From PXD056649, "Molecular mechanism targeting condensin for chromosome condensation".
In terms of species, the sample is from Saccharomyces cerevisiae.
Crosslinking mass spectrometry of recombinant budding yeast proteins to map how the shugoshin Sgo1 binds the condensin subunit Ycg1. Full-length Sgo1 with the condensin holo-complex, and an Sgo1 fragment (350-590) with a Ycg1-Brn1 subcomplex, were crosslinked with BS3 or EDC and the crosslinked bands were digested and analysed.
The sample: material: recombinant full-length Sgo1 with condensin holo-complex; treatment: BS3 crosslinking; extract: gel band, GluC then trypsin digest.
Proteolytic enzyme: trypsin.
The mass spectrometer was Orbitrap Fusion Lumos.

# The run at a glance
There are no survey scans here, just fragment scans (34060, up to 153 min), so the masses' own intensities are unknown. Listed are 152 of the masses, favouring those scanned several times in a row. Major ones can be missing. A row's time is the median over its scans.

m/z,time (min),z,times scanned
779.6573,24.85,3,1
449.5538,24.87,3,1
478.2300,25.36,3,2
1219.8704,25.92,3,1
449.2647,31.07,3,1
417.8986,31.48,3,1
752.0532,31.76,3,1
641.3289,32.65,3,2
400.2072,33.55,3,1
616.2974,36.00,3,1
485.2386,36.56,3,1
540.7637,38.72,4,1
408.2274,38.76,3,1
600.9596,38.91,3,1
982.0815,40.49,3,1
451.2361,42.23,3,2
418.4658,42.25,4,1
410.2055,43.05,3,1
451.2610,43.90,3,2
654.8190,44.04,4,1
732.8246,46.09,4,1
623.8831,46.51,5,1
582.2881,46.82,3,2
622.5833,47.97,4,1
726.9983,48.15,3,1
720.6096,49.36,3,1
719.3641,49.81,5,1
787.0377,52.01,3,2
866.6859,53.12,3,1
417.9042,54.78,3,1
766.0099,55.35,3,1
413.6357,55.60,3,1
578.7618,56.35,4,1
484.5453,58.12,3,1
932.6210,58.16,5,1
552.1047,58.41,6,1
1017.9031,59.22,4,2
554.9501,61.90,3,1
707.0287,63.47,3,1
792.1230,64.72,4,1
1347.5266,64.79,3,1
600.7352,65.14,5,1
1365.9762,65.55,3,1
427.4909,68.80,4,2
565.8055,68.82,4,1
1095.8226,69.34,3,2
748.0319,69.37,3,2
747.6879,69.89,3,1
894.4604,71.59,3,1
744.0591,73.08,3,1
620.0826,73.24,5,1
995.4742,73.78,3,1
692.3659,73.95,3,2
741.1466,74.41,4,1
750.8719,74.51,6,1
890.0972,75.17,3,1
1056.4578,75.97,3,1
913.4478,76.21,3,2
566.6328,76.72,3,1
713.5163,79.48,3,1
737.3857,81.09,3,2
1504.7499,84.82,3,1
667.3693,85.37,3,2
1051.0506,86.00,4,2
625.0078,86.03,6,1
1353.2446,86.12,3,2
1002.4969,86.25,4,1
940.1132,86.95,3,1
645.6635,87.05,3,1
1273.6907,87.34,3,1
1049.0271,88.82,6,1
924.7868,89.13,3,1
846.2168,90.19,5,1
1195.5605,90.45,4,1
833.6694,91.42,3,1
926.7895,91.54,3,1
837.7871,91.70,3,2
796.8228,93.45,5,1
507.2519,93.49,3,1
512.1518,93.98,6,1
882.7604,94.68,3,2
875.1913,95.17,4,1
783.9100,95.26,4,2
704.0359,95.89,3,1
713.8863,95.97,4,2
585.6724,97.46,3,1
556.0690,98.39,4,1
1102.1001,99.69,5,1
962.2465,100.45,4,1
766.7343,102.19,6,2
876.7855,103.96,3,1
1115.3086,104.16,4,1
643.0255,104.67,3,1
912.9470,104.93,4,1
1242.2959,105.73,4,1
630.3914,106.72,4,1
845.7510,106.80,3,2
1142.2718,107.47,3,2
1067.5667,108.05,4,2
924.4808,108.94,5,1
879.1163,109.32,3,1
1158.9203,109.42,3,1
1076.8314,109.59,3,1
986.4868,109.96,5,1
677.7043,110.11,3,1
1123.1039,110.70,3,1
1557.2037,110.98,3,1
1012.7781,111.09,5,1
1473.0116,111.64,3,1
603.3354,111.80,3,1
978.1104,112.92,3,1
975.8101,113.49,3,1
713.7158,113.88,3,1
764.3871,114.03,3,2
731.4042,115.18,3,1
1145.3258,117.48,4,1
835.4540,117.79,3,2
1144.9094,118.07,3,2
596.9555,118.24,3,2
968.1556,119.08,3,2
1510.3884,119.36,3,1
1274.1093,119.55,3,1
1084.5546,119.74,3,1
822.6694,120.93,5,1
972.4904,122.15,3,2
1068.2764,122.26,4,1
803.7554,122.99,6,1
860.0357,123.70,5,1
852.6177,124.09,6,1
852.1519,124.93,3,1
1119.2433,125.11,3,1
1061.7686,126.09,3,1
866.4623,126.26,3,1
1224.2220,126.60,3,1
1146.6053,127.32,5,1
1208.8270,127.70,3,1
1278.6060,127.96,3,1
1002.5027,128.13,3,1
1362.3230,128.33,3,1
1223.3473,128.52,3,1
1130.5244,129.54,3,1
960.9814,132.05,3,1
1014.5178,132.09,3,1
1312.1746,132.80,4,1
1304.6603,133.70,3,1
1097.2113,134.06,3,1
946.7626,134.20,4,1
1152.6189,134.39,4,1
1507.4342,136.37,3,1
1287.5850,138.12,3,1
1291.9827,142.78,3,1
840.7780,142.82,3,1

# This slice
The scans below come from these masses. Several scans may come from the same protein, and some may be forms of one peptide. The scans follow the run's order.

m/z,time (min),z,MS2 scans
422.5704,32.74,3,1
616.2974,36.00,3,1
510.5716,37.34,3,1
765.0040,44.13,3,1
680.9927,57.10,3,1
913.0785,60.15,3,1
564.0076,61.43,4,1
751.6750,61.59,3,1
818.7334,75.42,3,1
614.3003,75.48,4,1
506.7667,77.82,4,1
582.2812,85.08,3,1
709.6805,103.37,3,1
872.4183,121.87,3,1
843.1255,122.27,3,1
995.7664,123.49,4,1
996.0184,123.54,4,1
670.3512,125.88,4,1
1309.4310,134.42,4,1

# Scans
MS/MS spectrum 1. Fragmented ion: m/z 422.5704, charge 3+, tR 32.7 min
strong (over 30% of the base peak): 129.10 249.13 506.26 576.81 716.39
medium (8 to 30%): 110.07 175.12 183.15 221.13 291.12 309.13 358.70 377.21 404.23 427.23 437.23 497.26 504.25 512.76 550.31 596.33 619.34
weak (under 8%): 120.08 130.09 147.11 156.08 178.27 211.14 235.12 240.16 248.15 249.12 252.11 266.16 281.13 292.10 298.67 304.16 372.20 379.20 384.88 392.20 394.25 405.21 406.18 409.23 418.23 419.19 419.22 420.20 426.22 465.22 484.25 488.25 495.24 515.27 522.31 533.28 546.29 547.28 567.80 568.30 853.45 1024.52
Fragment matches: y1+ +R = 175.12; y3+ +TT = 377.21; y4+ +E = 506.26; y5+ +I = 619.34; y6+ +P = 716.39; y6++ = 358.70; y7+ +H = 853.45; y7++ = 427.23; y8++ +N = 484.25; y9+ +G = 1024.52; y9++ = 512.76; y10++ +K = 576.81; y10+++ = 384.88; b5+ = 550.31; y4-H2O+ = 488.25; y7-H2O++ = 418.23; y9-NH3++ = 504.25; y10-H2O++ = 567.80; y10-NH3++ = 568.30; b5-NH3+ = 533.28; a5+ = 522.31; internal PI-CO = 183.15; internal PI = 211.14; internal HP = 235.12; internal NH = 252.11; internal GNH = 309.13; internal GNHP = 406.18; internal KGNH = 437.23; immonium H = 110.07
First choice: LKGNHPIETTR (high)
Source protein: Oxysterol-binding protein homolog 2 (OSH2, Q12451)

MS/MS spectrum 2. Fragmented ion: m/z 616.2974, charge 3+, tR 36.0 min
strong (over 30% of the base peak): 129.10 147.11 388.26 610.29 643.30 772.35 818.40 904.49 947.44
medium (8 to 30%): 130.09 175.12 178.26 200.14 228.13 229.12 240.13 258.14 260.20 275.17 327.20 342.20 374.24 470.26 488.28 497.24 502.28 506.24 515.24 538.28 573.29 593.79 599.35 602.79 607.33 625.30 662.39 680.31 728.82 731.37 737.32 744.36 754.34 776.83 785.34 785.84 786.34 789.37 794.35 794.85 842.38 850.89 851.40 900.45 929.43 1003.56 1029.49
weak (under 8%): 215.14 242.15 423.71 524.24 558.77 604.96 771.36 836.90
Fragment matches: y1+ +K = 147.11; y2+ +I = 260.20; y3+ +N = 374.24; y4+ +N = 488.28; y6+ +NE = 731.37; y7+ +S = 818.40; y8+ +E = 947.44; y9++ +K = 538.28; y10++ +E = 602.79; y14+++ = 573.29; b5+ = 643.30; b6+ +E = 772.35; b7+ +K = 900.45; b8+ +E = 1029.49; b8++ = 515.24; b9++ +S = 558.77; b11++ +NE = 680.31; b12++ +N = 737.32; b13++ +N = 794.35; b14++ +I = 850.89; y1-H2O+ = 129.10; y1-NH3+ = 130.09; y8-H2O+ = 929.43; y10-H2O++ = 593.79; b5-H2O+ = 625.30; b6-H2O+ = 754.34; b8-H2O++ = 506.24; b12-NH3++ = 728.82; b13-H2O++ = 785.34; b13-NH3++ = 785.84; b14-NH3++ = 842.38; a2+ = 215.14; a6+ = 744.36; parent-H2O+++ = 610.29; internal NI-CO = 200.14; internal NI = 228.13; internal EK-H2O = 240.13; internal EK = 258.14; b13-NH3++ isotope = 786.34; b13++ isotope = 794.85; b14++ isotope = 851.40
First choice: ELREDEKESNENNIK (high)
Source protein: E3 ubiquitin-protein ligase BRE1 (BRE1, Q07457)

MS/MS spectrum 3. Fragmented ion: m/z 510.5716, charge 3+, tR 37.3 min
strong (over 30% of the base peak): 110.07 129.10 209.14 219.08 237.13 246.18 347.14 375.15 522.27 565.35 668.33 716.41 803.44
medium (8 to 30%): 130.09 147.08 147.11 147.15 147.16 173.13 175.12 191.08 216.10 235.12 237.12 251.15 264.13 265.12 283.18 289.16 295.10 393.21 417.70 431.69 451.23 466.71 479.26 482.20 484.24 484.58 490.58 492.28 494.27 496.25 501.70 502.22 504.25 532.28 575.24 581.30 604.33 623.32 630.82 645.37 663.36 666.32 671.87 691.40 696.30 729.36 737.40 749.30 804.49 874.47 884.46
Fragment matches: y1+ +K = 147.11; y4+ +SLM(ox) = 494.27; y5+ +S = 581.30; y6+ +S = 668.33; b7+ = 749.30; b7++ = 375.15; b8++ +L = 431.69; y1-H2O+ = 129.10; y1-NH3+ = 130.09; y6-CH4SO+ = 604.33; a2+ = 147.08; immonium H = 110.07
First choice: SSAHHNDLSSSLM(ox)K (fairly high)
Source protein: Trehalose synthase complex regulatory subunit TPS3 (TPS3, P38426)

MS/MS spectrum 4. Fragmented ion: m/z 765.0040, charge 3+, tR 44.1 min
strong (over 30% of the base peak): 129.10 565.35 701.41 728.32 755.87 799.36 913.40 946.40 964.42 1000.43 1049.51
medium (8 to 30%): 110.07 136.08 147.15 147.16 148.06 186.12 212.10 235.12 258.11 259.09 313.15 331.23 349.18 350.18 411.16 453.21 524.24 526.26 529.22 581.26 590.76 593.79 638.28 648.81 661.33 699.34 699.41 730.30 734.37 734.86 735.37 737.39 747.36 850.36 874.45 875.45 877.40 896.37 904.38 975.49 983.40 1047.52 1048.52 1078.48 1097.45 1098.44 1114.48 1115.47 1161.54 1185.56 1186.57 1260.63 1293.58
Fragment matches: y1+ +E = 148.06; y4+ +HIQ = 526.26; y6+ +SD = 728.32; y7+ +A = 799.36; y8+ +N = 913.40; y9+ +S = 1000.43; y10+ +N = 1114.48; b3+ +YGK = 349.18; b6+ +PNT = 661.33; b8+ +TD = 877.40; b10+ +SN = 1078.48; b12+ +TN = 1293.58; y2-H2O+ = 258.11; y2-NH3+ = 259.09; y8-NH3+ = 896.37; y9-NH3+ = 983.40; y10-NH3+ = 1097.45; b11-H2O++ = 581.26; b12-H2O++ = 638.28; internal PNT = 313.15; internal ASDH = 411.16; internal SDHI = 453.21; internal PNTTD = 529.22; immonium H = 110.07; immonium Y = 136.08
First choice: YGKPNTTDSNTNSNASDHIQE (high)
Source protein: E3 ubiquitin-protein ligase BRE1 (BRE1, Q07457)

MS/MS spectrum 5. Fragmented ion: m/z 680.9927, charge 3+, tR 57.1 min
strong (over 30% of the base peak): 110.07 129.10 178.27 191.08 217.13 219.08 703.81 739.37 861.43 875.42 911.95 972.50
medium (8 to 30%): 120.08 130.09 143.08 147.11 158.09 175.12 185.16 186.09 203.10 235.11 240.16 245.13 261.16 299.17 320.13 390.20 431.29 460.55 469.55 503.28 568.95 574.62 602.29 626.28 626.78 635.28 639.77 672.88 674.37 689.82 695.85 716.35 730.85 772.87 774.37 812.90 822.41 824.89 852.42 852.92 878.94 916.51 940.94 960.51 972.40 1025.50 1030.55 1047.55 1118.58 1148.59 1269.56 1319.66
Fragment matches: y1+ +K = 147.11; y2+ +N = 261.16; y3+ +E = 390.20; y4+ +L = 503.28; y8+ = 960.51; y9+ +S = 1047.55; y10+ +T = 1148.59; y12+ +GN = 1319.66; y13++ +A = 695.85; y14++ +S = 739.37; y15++ +F = 812.90; y16++ +P = 861.43; y16+++ = 574.62; y17++ +T = 911.95; b2+ +SM = 219.08; b3+ +T = 320.13; y1-H2O+ = 129.10; y1-NH3+ = 130.09; y14-NH3++ = 730.85; y16-H2O++ = 852.42; y16-NH3++ = 852.92; a2+ = 191.08; immonium F = 120.08
First choice: SMTPFSAGNTSSQNKLENK (high)
Source protein: Regulatory protein SWI4 (SWI4, P25302)

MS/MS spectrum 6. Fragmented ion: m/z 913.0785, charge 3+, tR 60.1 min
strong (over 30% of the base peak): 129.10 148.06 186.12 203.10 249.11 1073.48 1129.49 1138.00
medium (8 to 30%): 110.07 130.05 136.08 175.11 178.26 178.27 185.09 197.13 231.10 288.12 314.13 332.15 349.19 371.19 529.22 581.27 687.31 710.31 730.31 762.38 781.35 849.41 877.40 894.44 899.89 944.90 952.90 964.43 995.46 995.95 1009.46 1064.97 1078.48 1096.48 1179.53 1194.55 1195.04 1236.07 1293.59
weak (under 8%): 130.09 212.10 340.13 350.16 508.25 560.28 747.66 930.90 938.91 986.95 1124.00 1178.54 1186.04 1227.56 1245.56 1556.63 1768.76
Compared with scan 4, this peptide measures about 444.22 Da heavier. Shared peaks include scan 4's b3+, b8+, b10+, b12+ and y1+.
Fragment matches: y1+ +E = 148.06; y2+ +T = 249.11; y3+ +T = 350.16; b3+ +YGK = 349.19; b5+ +PN = 560.28; b7+ +TT = 762.38; b8+ +D = 877.40; b9+ +S = 964.43; b10+ +N = 1078.48; b11+ +T = 1179.53; b12+ +N = 1293.59; b18++ = 952.90; b19++ +I = 1009.46; b20++ +Q = 1073.48; b21++ +E = 1138.00; b22++ +L = 1194.55; y1-H2O+ = 130.05; y2-H2O+ = 231.10; y3-H2O+ = 332.15; b11-H2O++ = 581.27; b20-NH3++ = 1064.97; b21-NH3++ = 1129.49; b22-NH3++ = 1186.04; b23-H2O++ = 1236.07; a8+ = 849.41; internal TT-CO = 175.11; internal TT-H2O = 185.09; internal GK = 186.12; internal TT = 203.10; internal PN = 212.10; internal SDH = 340.13; internal IQE = 371.19; internal HIQE = 508.25; internal PNTTD = 529.22; immonium H = 110.07; immonium Y = 136.08; b22++ isotope = 1195.04
First choice: YGKPNTTDSNTNSNASDHIQELTTE (high)
Source protein: E3 ubiquitin-protein ligase BRE1 (BRE1, Q07457)

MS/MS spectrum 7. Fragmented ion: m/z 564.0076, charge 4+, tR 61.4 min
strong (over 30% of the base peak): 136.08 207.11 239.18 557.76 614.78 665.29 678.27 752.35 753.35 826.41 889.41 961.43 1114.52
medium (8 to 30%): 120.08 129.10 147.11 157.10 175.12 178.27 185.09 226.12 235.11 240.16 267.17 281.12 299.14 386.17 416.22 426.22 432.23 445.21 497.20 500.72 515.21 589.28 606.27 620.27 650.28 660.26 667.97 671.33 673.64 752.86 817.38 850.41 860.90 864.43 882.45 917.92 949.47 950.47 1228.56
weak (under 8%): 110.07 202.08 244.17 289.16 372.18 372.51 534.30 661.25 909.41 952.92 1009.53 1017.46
Fragment matches: y1+ +R = 175.12; y2+ +N = 289.16; y3+ +H = 426.22; y4+ +Y = 589.28; y5+ +Y = 752.35; y6+ +H = 889.41; y6++ = 445.21; y7+ +Q = 1017.46; y8+ +P = 1114.52; y8++ = 557.76; y8+++ = 372.18; y9+ +N = 1228.56; y9++ = 614.78; y10++ +I = 671.33; y11++ +Y = 752.86; y12++ +E = 817.38; y13++ +S = 860.90; y14++ +N = 917.92; y15++ +S = 961.43; y16+++ +P = 673.64; b2+ +AY = 235.11; b6+ = 620.27; y7-NH3++ = 500.72; y9-NH3++ = 606.27; y14-NH3++ = 909.41; y15-NH3++ = 952.92; a2+ = 207.11; internal PS-CO = 157.10; internal PS = 185.09; internal SN = 202.08; internal PQ = 226.12; internal PSN-H2O = 281.12; internal PSN = 299.14; internal PSNS = 386.17; internal PSNSE = 515.21; internal PSNSEY = 678.27; immonium H = 110.07; immonium Y = 136.08; y8+++ isotope = 372.51; y11++ isotope = 753.35
First choice: AYPSNSEYINPQHYYHNR (high)
Source protein: [Pyruvate dehydrogenase (acetyl-transferring)] kinase 2, mitochondrial (PKP2, P53170)

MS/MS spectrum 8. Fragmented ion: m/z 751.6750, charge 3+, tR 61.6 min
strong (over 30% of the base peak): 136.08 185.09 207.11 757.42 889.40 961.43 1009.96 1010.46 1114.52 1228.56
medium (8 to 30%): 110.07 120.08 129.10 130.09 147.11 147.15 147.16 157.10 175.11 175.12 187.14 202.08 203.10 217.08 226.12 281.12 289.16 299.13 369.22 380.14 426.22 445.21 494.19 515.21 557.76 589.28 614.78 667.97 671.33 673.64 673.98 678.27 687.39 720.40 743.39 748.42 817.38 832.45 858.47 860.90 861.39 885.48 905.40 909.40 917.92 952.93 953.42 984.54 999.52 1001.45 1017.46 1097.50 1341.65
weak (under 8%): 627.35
The same neutral mass as scan 7, in a different charge state and at about the same time. The peaks in common include scan 7's y9+, y9++, y10++, y12++, y13++, y14++, y15++ and y16+++.
Fragment matches: y1+ +R = 175.12; y2+ +N = 289.16; y3+ +H = 426.22; y4+ +Y = 589.28; y6+ +HY = 889.40; y6++ = 445.21; y7+ +Q = 1017.46; y8+ +P = 1114.52; y8++ = 557.76; y9+ +N = 1228.56; y9++ = 614.78; y10+ +I = 1341.65; y10++ = 671.33; y12++ +EY = 817.38; y13++ +S = 860.90; y14++ +N = 917.92; y15++ +S = 961.43; y16++ +P = 1009.96; y16+++ = 673.64; y8-NH3+ = 1097.50; y14-NH3++ = 909.40; y15-NH3++ = 952.93; y16-NH3++ = 1001.45; b15-H2O++ = 905.40; a2+ = 207.11; internal PS-CO = 157.10; internal PS = 185.09; internal SN = 202.08; internal SE = 217.08; internal PQ = 226.12; internal PSN-H2O = 281.12; internal PSN = 299.13; internal SEY = 380.14; internal NSEY = 494.19; internal PSNSE = 515.21; internal PSNSEY = 678.27; immonium H = 110.07; immonium Y = 136.08; y16+++ isotope = 673.98; y13++ isotope = 861.39; y15-NH3++ isotope = 953.42; y16++ isotope = 1010.46
First choice: AYPSNSEYINPQHYYHNR (high)
Source protein: [Pyruvate dehydrogenase (acetyl-transferring)] kinase 2, mitochondrial (PKP2, P53170)

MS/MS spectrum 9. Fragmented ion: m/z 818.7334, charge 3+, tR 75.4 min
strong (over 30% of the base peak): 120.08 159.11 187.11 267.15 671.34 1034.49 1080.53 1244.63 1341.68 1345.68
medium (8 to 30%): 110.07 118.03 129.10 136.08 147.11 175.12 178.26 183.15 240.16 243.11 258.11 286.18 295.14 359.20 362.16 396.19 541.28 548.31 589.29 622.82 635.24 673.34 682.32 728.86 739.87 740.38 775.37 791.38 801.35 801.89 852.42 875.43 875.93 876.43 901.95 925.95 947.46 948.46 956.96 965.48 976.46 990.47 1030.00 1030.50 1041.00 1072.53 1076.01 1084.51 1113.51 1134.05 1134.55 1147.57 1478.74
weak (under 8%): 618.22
Fragment matches: y1+ +R = 175.12; y3+ +SP = 359.20; y5+ +TE = 589.29; y6+ +W = 775.37; y7+ +T = 876.43; y8+ +A = 947.46; y9+ +S = 1034.49; y10+ +I = 1147.57; y11+ +P = 1244.63; y11++ = 622.82; y12+ +P = 1341.68; y12++ = 671.34; y13+ +H = 1478.74; y13++ = 739.87; y17++ = 965.48; y18++ +E = 1030.00; y19++ +T = 1080.53; b2+ +FF = 295.14; b3+ +T = 396.19; b8+ = 976.46; b9+ +H = 1113.51; y17-NH3++ = 956.96; a2+ = 267.15; a8+ = 948.46; internal VS-CO = 159.11; internal VS = 187.11; internal EQ = 258.11; internal SHH = 362.16; immonium H = 110.07; immonium F = 120.08; y13++ isotope = 740.38; y18++ isotope = 1030.50
First choice: FFTEQVSHHPPISATWTESPR (high)
Source protein: Oxysterol-binding protein homolog 2 (OSH2, Q12451)

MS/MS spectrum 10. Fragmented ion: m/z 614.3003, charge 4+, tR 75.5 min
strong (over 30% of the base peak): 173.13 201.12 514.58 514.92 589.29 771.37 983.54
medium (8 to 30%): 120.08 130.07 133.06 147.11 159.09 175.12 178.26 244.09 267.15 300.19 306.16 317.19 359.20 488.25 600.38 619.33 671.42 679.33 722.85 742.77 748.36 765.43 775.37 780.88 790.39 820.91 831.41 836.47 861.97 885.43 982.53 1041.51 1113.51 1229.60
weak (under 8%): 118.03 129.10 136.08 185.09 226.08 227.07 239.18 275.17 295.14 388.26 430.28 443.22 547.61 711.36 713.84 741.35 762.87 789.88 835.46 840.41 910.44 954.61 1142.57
The same neutral mass as scan 9, in a different charge state and at about the same time. Recurring here: scan 9's b2+, b9+, y1+, y3+, y5+ and y6+.
Fragment matches: y1+ +R = 175.12; y3+ +SP = 359.20; y4+ +E = 488.25; y5+ +T = 589.29; y6+ +W = 775.37; b2+ +FF = 295.14; b9+ = 1113.51; b14++ = 789.88; b15++ +T = 840.41; b14-H2O++ = 780.88; b15-H2O++ = 831.41; a2+ = 267.15; immonium F = 120.08; immonium W = 159.09; b14++ isotope = 790.39
First choice: FFTEQVSHHPPISATWTESPR (fairly high)
Source protein: Oxysterol-binding protein homolog 2 (OSH2, Q12451)

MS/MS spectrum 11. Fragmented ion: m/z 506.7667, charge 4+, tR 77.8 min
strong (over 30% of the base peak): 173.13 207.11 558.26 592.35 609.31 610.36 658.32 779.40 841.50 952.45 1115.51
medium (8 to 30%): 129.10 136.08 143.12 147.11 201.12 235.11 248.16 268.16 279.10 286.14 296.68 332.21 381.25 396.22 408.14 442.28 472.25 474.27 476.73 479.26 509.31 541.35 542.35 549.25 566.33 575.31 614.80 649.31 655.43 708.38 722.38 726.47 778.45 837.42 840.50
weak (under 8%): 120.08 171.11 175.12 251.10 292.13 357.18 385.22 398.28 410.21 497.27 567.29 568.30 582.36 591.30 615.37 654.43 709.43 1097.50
Fragment matches: y1+ +K = 147.11; y2+ +T = 248.16; y3+ +H = 385.22; y4+ +S = 472.25; y5+ +H = 609.31; y6+ +V = 708.38; y7+ +E = 837.42; y8+ +D = 952.45; y8++ = 476.73; y9+ +Y = 1115.51; y9++ = 558.26; y10++ +I = 614.80; y10+++ = 410.21; y11++ +S = 658.32; b3+ +LPG = 268.16; b4+ +L = 381.25; b5+ +Q = 509.31; b6+ +T = 610.36; b7+ +V = 709.43; y1-H2O+ = 129.10; y5-H2O+ = 591.30; y9-H2O+ = 1097.50; y9-H2O++ = 549.25; y11-H2O++ = 649.31; b6-H2O+ = 592.35; b8-H2O+ = 778.45; a6+ = 582.36; internal GL-CO = 143.12; internal GL = 171.11; internal TV-CO = 173.13; internal TV = 201.12; internal YD-CO = 251.10; internal YD = 279.10; internal PGLQ = 396.22; internal YDE = 408.14; internal PGLQT = 497.27; immonium Y = 136.08
First choice: LPGLQTVSIYDEVHSHTK (high)
Source protein: [Pyruvate dehydrogenase (acetyl-transferring)] kinase 2, mitochondrial (PKP2, P53170)

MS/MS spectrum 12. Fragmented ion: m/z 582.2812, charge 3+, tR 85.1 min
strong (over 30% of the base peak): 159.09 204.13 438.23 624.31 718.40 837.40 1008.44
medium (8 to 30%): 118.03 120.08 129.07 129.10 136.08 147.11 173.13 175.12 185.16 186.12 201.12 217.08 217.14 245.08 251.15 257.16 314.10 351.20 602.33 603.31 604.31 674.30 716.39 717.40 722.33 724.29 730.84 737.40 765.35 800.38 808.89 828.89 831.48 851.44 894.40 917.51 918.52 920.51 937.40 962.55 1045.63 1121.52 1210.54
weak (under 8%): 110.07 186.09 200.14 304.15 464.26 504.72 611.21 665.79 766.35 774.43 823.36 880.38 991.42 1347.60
Fragment matches: y1+ +K = 147.11; y2+ +G = 204.13; y3+ +F = 351.20; y4+ +S = 438.23; y5+ +W = 624.31; y6+ +L = 737.40; y7+ +N = 851.44; y10+ +DDE = 1210.54; y11+ +H = 1347.60; y11++ = 674.30; y12++ +L = 730.84; y14++ +GV = 808.89; y15++ +G = 837.40; b2+ +AG = 129.07; b3+ +G = 186.09; b8+ = 765.35; b9+ +E = 894.40; b10+ +N = 1008.44; b10++ = 504.72; b11+ +L = 1121.52; y1-H2O+ = 129.10; y2-H2O+ = 186.12; y5-NH3++ = 304.15; y11-NH3++ = 665.79; y12-NH3++ = 722.33; y14-NH3++ = 800.38; y15-NH3++ = 828.89; b10-NH3+ = 991.42; internal DE-CO = 217.08; internal DE = 245.08; internal LH = 251.15; immonium H = 110.07; immonium F = 120.08; immonium W = 159.09
First choice: AGGVLHDDENLWSFGK (high)
Source protein: [Pyruvate dehydrogenase (acetyl-transferring)] kinase 2, mitochondrial (PKP2, P53170)

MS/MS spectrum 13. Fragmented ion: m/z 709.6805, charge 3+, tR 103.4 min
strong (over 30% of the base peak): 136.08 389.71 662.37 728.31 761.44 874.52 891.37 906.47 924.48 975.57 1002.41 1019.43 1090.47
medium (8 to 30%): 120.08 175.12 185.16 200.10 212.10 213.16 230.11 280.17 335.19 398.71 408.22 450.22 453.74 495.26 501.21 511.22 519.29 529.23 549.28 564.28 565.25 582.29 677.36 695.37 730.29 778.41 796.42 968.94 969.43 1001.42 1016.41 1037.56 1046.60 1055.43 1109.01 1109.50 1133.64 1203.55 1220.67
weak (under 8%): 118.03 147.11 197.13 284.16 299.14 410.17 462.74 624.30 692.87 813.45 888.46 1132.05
Fragment matches: y1+ +K = 147.11; y3+ +ST = 335.19; y4+ +D = 450.22; y5+ +D = 565.25; y6+ +Y = 728.31; y7+ +Y = 891.37; y8+ +Q = 1019.43; y9+ +A = 1090.47; y10+ +L = 1203.55; b3+ +SPN = 299.14; b5+ +PV = 495.26; b6+ +S = 582.29; b7+ +L = 695.37; b8+ +T = 796.42; b9+ +Q = 924.48; b10+ +L = 1037.56; y8-H2O+ = 1001.42; y8-NH3+ = 1002.41; y8-H2O++ = 501.21; b6-H2O+ = 564.28; b7-H2O+ = 677.36; b8-H2O+ = 778.41; b9-H2O+ = 906.47; internal PV = 197.13; internal AQ = 200.10; internal PN = 212.10; internal TQ = 230.11; internal PVS = 284.16; internal PNPV = 408.22; immonium Y = 136.08
First choice: SPNPVSLTQLAQYYDDSTK (high)
Source protein: [Pyruvate dehydrogenase (acetyl-transferring)] kinase 2, mitochondrial (PKP2, P53170)

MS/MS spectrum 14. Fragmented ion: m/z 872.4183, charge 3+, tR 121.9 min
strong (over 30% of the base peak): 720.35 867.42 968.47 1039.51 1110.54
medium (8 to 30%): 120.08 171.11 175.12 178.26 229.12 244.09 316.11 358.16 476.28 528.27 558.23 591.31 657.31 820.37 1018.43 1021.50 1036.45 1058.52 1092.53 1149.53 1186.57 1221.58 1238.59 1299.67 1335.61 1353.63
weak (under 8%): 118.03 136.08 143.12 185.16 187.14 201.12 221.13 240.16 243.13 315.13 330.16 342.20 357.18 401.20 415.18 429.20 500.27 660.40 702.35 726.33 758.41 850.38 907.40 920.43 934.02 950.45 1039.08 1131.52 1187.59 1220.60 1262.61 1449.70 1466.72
Fragment matches: y1+ +R = 175.12; y4+ +STL = 476.28; y5+ +D = 591.31; y6+ +E = 720.35; y7+ +F = 867.42; y8+ +T = 968.47; y9+ +A = 1039.51; y10+ +A = 1110.54; y11+ +Q = 1238.59; y12+ +D = 1353.63; y13+ +L = 1466.72; b2+ +VA = 171.11; b4+ +ED = 415.18; b5+ +L = 528.27; b6+ +E = 657.31; b7+ +Y = 820.37; b8+ +S = 907.40; b9+ +E = 1036.45; b10+ +L = 1149.53; b11+ +L = 1262.61; y6-H2O+ = 702.35; y8-H2O+ = 950.45; y9-H2O+ = 1021.50; y10-H2O+ = 1092.53; y11-H2O+ = 1220.60; y11-NH3+ = 1221.58; y12-H2O+ = 1335.61; b9-H2O+ = 1018.43; b10-H2O+ = 1131.52; a2+ = 143.12; a5+ = 500.27; internal DL-CO = 201.12; internal DL = 229.12; internal LE = 243.13; internal DQ = 244.09; internal DQA = 315.13; internal AED = 316.11; internal SEL = 330.16; internal LLD = 342.20; internal LDQ = 357.18; internal EDL = 358.16; internal AEDL = 429.20; immonium F = 120.08; immonium Y = 136.08
First choice: VAEDLEYSELLDQAATFEDSTLR (high)
Source protein: Oxysterol-binding protein homolog 2 (OSH2, Q12451)

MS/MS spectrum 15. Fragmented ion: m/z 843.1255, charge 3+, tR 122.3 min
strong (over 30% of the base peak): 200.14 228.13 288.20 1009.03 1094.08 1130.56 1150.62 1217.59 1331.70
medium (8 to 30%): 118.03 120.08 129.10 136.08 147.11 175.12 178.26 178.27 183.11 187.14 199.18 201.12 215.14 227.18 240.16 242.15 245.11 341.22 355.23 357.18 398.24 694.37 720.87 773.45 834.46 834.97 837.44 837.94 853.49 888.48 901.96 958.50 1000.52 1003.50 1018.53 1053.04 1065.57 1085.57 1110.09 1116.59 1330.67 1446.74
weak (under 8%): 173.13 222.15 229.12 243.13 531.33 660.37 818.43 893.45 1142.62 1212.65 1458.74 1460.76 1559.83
Fragment matches: y1+ +R = 175.12; y2+ +L = 288.20; y4+ +KD = 531.33; y5+ +E = 660.37; y6+ +I = 773.45; y7+ +D = 888.48; y8+ +D = 1003.50; y9+ +L = 1116.59; y12+ +DSK = 1446.74; y13+ +I = 1559.83; y14++ +N = 837.44; y15++ +E = 901.96; y16++ +I = 958.50; y17++ +T = 1009.03; y18++ +I = 1065.57; y19++ +G = 1094.08; y20++ +I = 1150.62; b2+ +NL = 228.13; b3+ +I = 341.22; b4+ +G = 398.24; y15-NH3++ = 893.45; y17-NH3++ = 1000.52; y19-NH3++ = 1085.57; a2+ = 200.14; internal IT-CO = 187.14; internal LI-CO = 199.18; internal ID-CO = 201.12; internal IT = 215.14; internal LI = 227.18; internal ID = 229.12; internal IE = 243.13; internal IEN = 357.18; y14++ isotope = 837.94
First choice: NLIGITIENIDSKLDDIEKDLR (high)
Source protein: Regulatory protein SWI4 (SWI4, P25302)

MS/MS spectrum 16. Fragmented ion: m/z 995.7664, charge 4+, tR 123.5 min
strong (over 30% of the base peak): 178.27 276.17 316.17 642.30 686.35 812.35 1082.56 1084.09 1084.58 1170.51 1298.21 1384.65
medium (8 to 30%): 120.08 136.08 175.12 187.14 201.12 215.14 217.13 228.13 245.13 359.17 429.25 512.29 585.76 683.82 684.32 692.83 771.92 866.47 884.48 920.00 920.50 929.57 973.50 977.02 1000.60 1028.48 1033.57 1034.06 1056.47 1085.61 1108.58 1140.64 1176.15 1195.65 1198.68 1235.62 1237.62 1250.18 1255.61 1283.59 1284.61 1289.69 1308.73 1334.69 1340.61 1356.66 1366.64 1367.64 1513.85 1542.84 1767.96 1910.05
Fragment matches: y1+ +R = 175.12; y2+ +T = 276.17; y6+ = 686.35; y9+ +PWL = 1082.56; y10+ +L = 1195.65; y11+ +L = 1308.73; y13+ +PH = 1542.84; y13++ = 771.92; y15+ +PQ = 1767.96; y15++ = 884.48; y16++ +A = 920.00; y17++ +N = 977.02; y18++ +L = 1033.57; y19++ +T = 1084.09; y20++ +I = 1140.64; y21++ +A = 1176.15; y23++ +PF = 1298.21; b7+ = 812.35; b9+ +PF = 1056.47; b10+ +N = 1170.51; b10++ = 585.76; b11+ +L = 1283.59; b11++ = 642.30; b12+ +T = 1384.65; b12++ = 692.83; y23-NH3++ = 1289.69; b12-H2O+ = 1366.64; b12-H2O++ = 683.82; b12-NH3++ = 684.32; a9+ = 1028.48; a11+ = 1255.61; a12+ = 1356.66; internal LT-CO = 187.14; internal LT = 215.14; internal PF-CO = 217.13; internal NL = 228.13; internal PF = 245.13; internal PFA = 316.17; internal PFN = 359.17; internal PFAI = 429.25; immonium F = 120.08; y16++ isotope = 920.50; y18++ isotope = 1034.06; y19++ isotope = 1084.58; b12-H2O+ isotope = 1367.64
First choice: ANDRPEEPFNLTPFAITLNAPQPHLLPWLPPTDTR isolated at M+1 (high)
Source protein: Oxysterol-binding protein homolog 2 (OSH2, Q12451)

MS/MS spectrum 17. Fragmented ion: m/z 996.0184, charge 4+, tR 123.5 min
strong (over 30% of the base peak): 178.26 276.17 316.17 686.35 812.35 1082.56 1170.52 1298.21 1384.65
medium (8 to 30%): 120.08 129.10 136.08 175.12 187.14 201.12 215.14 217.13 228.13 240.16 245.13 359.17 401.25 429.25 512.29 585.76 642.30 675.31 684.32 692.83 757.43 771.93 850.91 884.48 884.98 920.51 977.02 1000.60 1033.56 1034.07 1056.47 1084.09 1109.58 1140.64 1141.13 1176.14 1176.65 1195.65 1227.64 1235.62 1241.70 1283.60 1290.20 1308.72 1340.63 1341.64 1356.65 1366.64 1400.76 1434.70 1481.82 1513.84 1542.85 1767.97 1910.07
Fragment matches: y1+ +R = 175.12; y2+ +T = 276.17; y6+ = 686.35; y9+ +PWL = 1082.56; y10+ +L = 1195.65; y11+ +L = 1308.72; y13+ +PH = 1542.85; y13++ = 771.93; y15+ +PQ = 1767.97; y15++ = 884.48; y17++ +NA = 977.02; y18++ +L = 1033.56; y19++ +T = 1084.09; y20++ +I = 1140.64; y21++ +A = 1176.14; y23++ +PF = 1298.21; b7+ = 812.35; b9+ +PF = 1056.47; b10+ +N = 1170.52; b10++ = 585.76; b11+ +L = 1283.60; b11++ = 642.30; b12+ +T = 1384.65; b12++ = 692.83; b12-H2O+ = 1366.64; b12-NH3++ = 684.32; a12+ = 1356.65; internal LT-CO = 187.14; internal LT = 215.14; internal PF-CO = 217.13; internal NL = 228.13; internal PF = 245.13; internal PFA = 316.17; internal PFN = 359.17; internal PFAI = 429.25; immonium F = 120.08; y15++ isotope = 884.98; y18++ isotope = 1034.07
First choice: ANDRPEEPFNLTPFAITLNAPQPHLLPWLPPTDTR isolated at M+2 (high)
Source protein: Oxysterol-binding protein homolog 2 (OSH2, Q12451)

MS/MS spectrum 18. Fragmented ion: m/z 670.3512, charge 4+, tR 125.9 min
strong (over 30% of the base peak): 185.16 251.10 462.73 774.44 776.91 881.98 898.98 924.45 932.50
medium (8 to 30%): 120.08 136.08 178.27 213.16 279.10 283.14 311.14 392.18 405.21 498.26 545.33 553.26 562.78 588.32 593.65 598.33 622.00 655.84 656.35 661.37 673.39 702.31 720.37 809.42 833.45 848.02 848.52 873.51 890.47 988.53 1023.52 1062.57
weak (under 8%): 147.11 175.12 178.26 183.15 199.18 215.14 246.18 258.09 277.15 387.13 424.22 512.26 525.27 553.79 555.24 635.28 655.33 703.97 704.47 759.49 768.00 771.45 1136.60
Fragment matches: y1+ +R = 175.12; y10++ = 598.33; y11++ +D = 655.84; y12++ +E = 720.37; y13++ +L = 776.91; y14++ +L = 833.45; y15++ +P = 881.98; y15+++ = 588.32; y16++ +T = 932.50; y16+++ = 622.00; y18++ +FI = 1062.57; b2+ +DY = 279.10; b3+ +I = 392.18; b4+ +Y = 555.24; b5+ +F = 702.31; a2+ = 251.10; internal IYF = 424.22; internal YFIT = 525.27; immonium F = 120.08; immonium Y = 136.08
First choice: DYIYFITPLLEDALTDRDLVHR (high)
Source protein: U2 snRNP component HSH155 (HSH155, P49955)

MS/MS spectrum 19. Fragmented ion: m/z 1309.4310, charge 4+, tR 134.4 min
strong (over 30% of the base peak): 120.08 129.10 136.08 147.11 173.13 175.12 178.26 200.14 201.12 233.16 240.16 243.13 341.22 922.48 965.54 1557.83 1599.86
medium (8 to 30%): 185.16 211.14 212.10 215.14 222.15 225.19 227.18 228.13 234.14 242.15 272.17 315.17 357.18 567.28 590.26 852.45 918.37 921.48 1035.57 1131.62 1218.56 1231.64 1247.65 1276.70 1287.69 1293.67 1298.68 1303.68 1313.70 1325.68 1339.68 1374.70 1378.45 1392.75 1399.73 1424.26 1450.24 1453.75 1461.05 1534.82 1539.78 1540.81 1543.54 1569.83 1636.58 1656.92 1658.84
Fragment matches: none made
First choice: no reliable match

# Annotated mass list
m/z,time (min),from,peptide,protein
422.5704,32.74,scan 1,LKGNHPIETTR,OSH2
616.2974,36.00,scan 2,ELREDEKESNENNIK,BRE1
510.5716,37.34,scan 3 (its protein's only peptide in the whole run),SSAHHNDLSSSLM(ox)K,TPS3 (rests on one peptide)
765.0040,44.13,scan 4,YGKPNTTDSNTNSNASDHIQE,BRE1
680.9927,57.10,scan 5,SMTPFSAGNTSSQNKLENK,SWI4
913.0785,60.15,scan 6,YGKPNTTDSNTNSNASDHIQELTTE,BRE1
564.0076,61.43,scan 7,AYPSNSEYINPQHYYHNR,PKP2
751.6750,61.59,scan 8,AYPSNSEYINPQHYYHNR,PKP2
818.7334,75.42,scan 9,FFTEQVSHHPPISATWTESPR,OSH2
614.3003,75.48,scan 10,FFTEQVSHHPPISATWTESPR,OSH2
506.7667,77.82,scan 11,LPGLQTVSIYDEVHSHTK,PKP2
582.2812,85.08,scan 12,AGGVLHDDENLWSFGK,PKP2
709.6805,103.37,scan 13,SPNPVSLTQLAQYYDDSTK,PKP2
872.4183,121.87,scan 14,VAEDLEYSELLDQAATFEDSTLR,OSH2
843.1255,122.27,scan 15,NLIGITIENIDSKLDDIEKDLR,SWI4
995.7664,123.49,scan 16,ANDRPEEPFNLTPFAITLNAPQPHLLPWLPPTDTR isolated at M+1,OSH2
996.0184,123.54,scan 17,ANDRPEEPFNLTPFAITLNAPQPHLLPWLPPTDTR isolated at M+2,OSH2
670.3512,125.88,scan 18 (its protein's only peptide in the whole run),DYIYFITPLLEDALTDRDLVHR,HSH155 (rests on one peptide)
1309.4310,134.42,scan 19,unlabelled,-

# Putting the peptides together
- Scans 1, 9, 10, 14, 16 and 17: 4 peptides of Oxysterol-binding protein homolog 2 (OSH2, Q12451). These scans cover residues 366-376, 929-951, 993-1013 and 1168-1202 of its 1283 residues.
- Scans 2, 4 and 6: 3 peptides of E3 ubiquitin-protein ligase BRE1 (BRE1, Q07457). These scans cover residues 118-142 and 200-214 of its 700 residues.
- Scans 5 and 15: 2 peptides of Regulatory protein SWI4 (SWI4, P25302). These scans cover residues 456-474 and 1069-1090 of its 1093 residues.
- Scans 7, 8, 11, 12 and 13: 4 peptides of [Pyruvate dehydrogenase (acetyl-transferring)] kinase 2, mitochondrial (PKP2, P53170). These scans cover residues 48-65, 76-94, 343-358 and 373-390 of its 491 residues.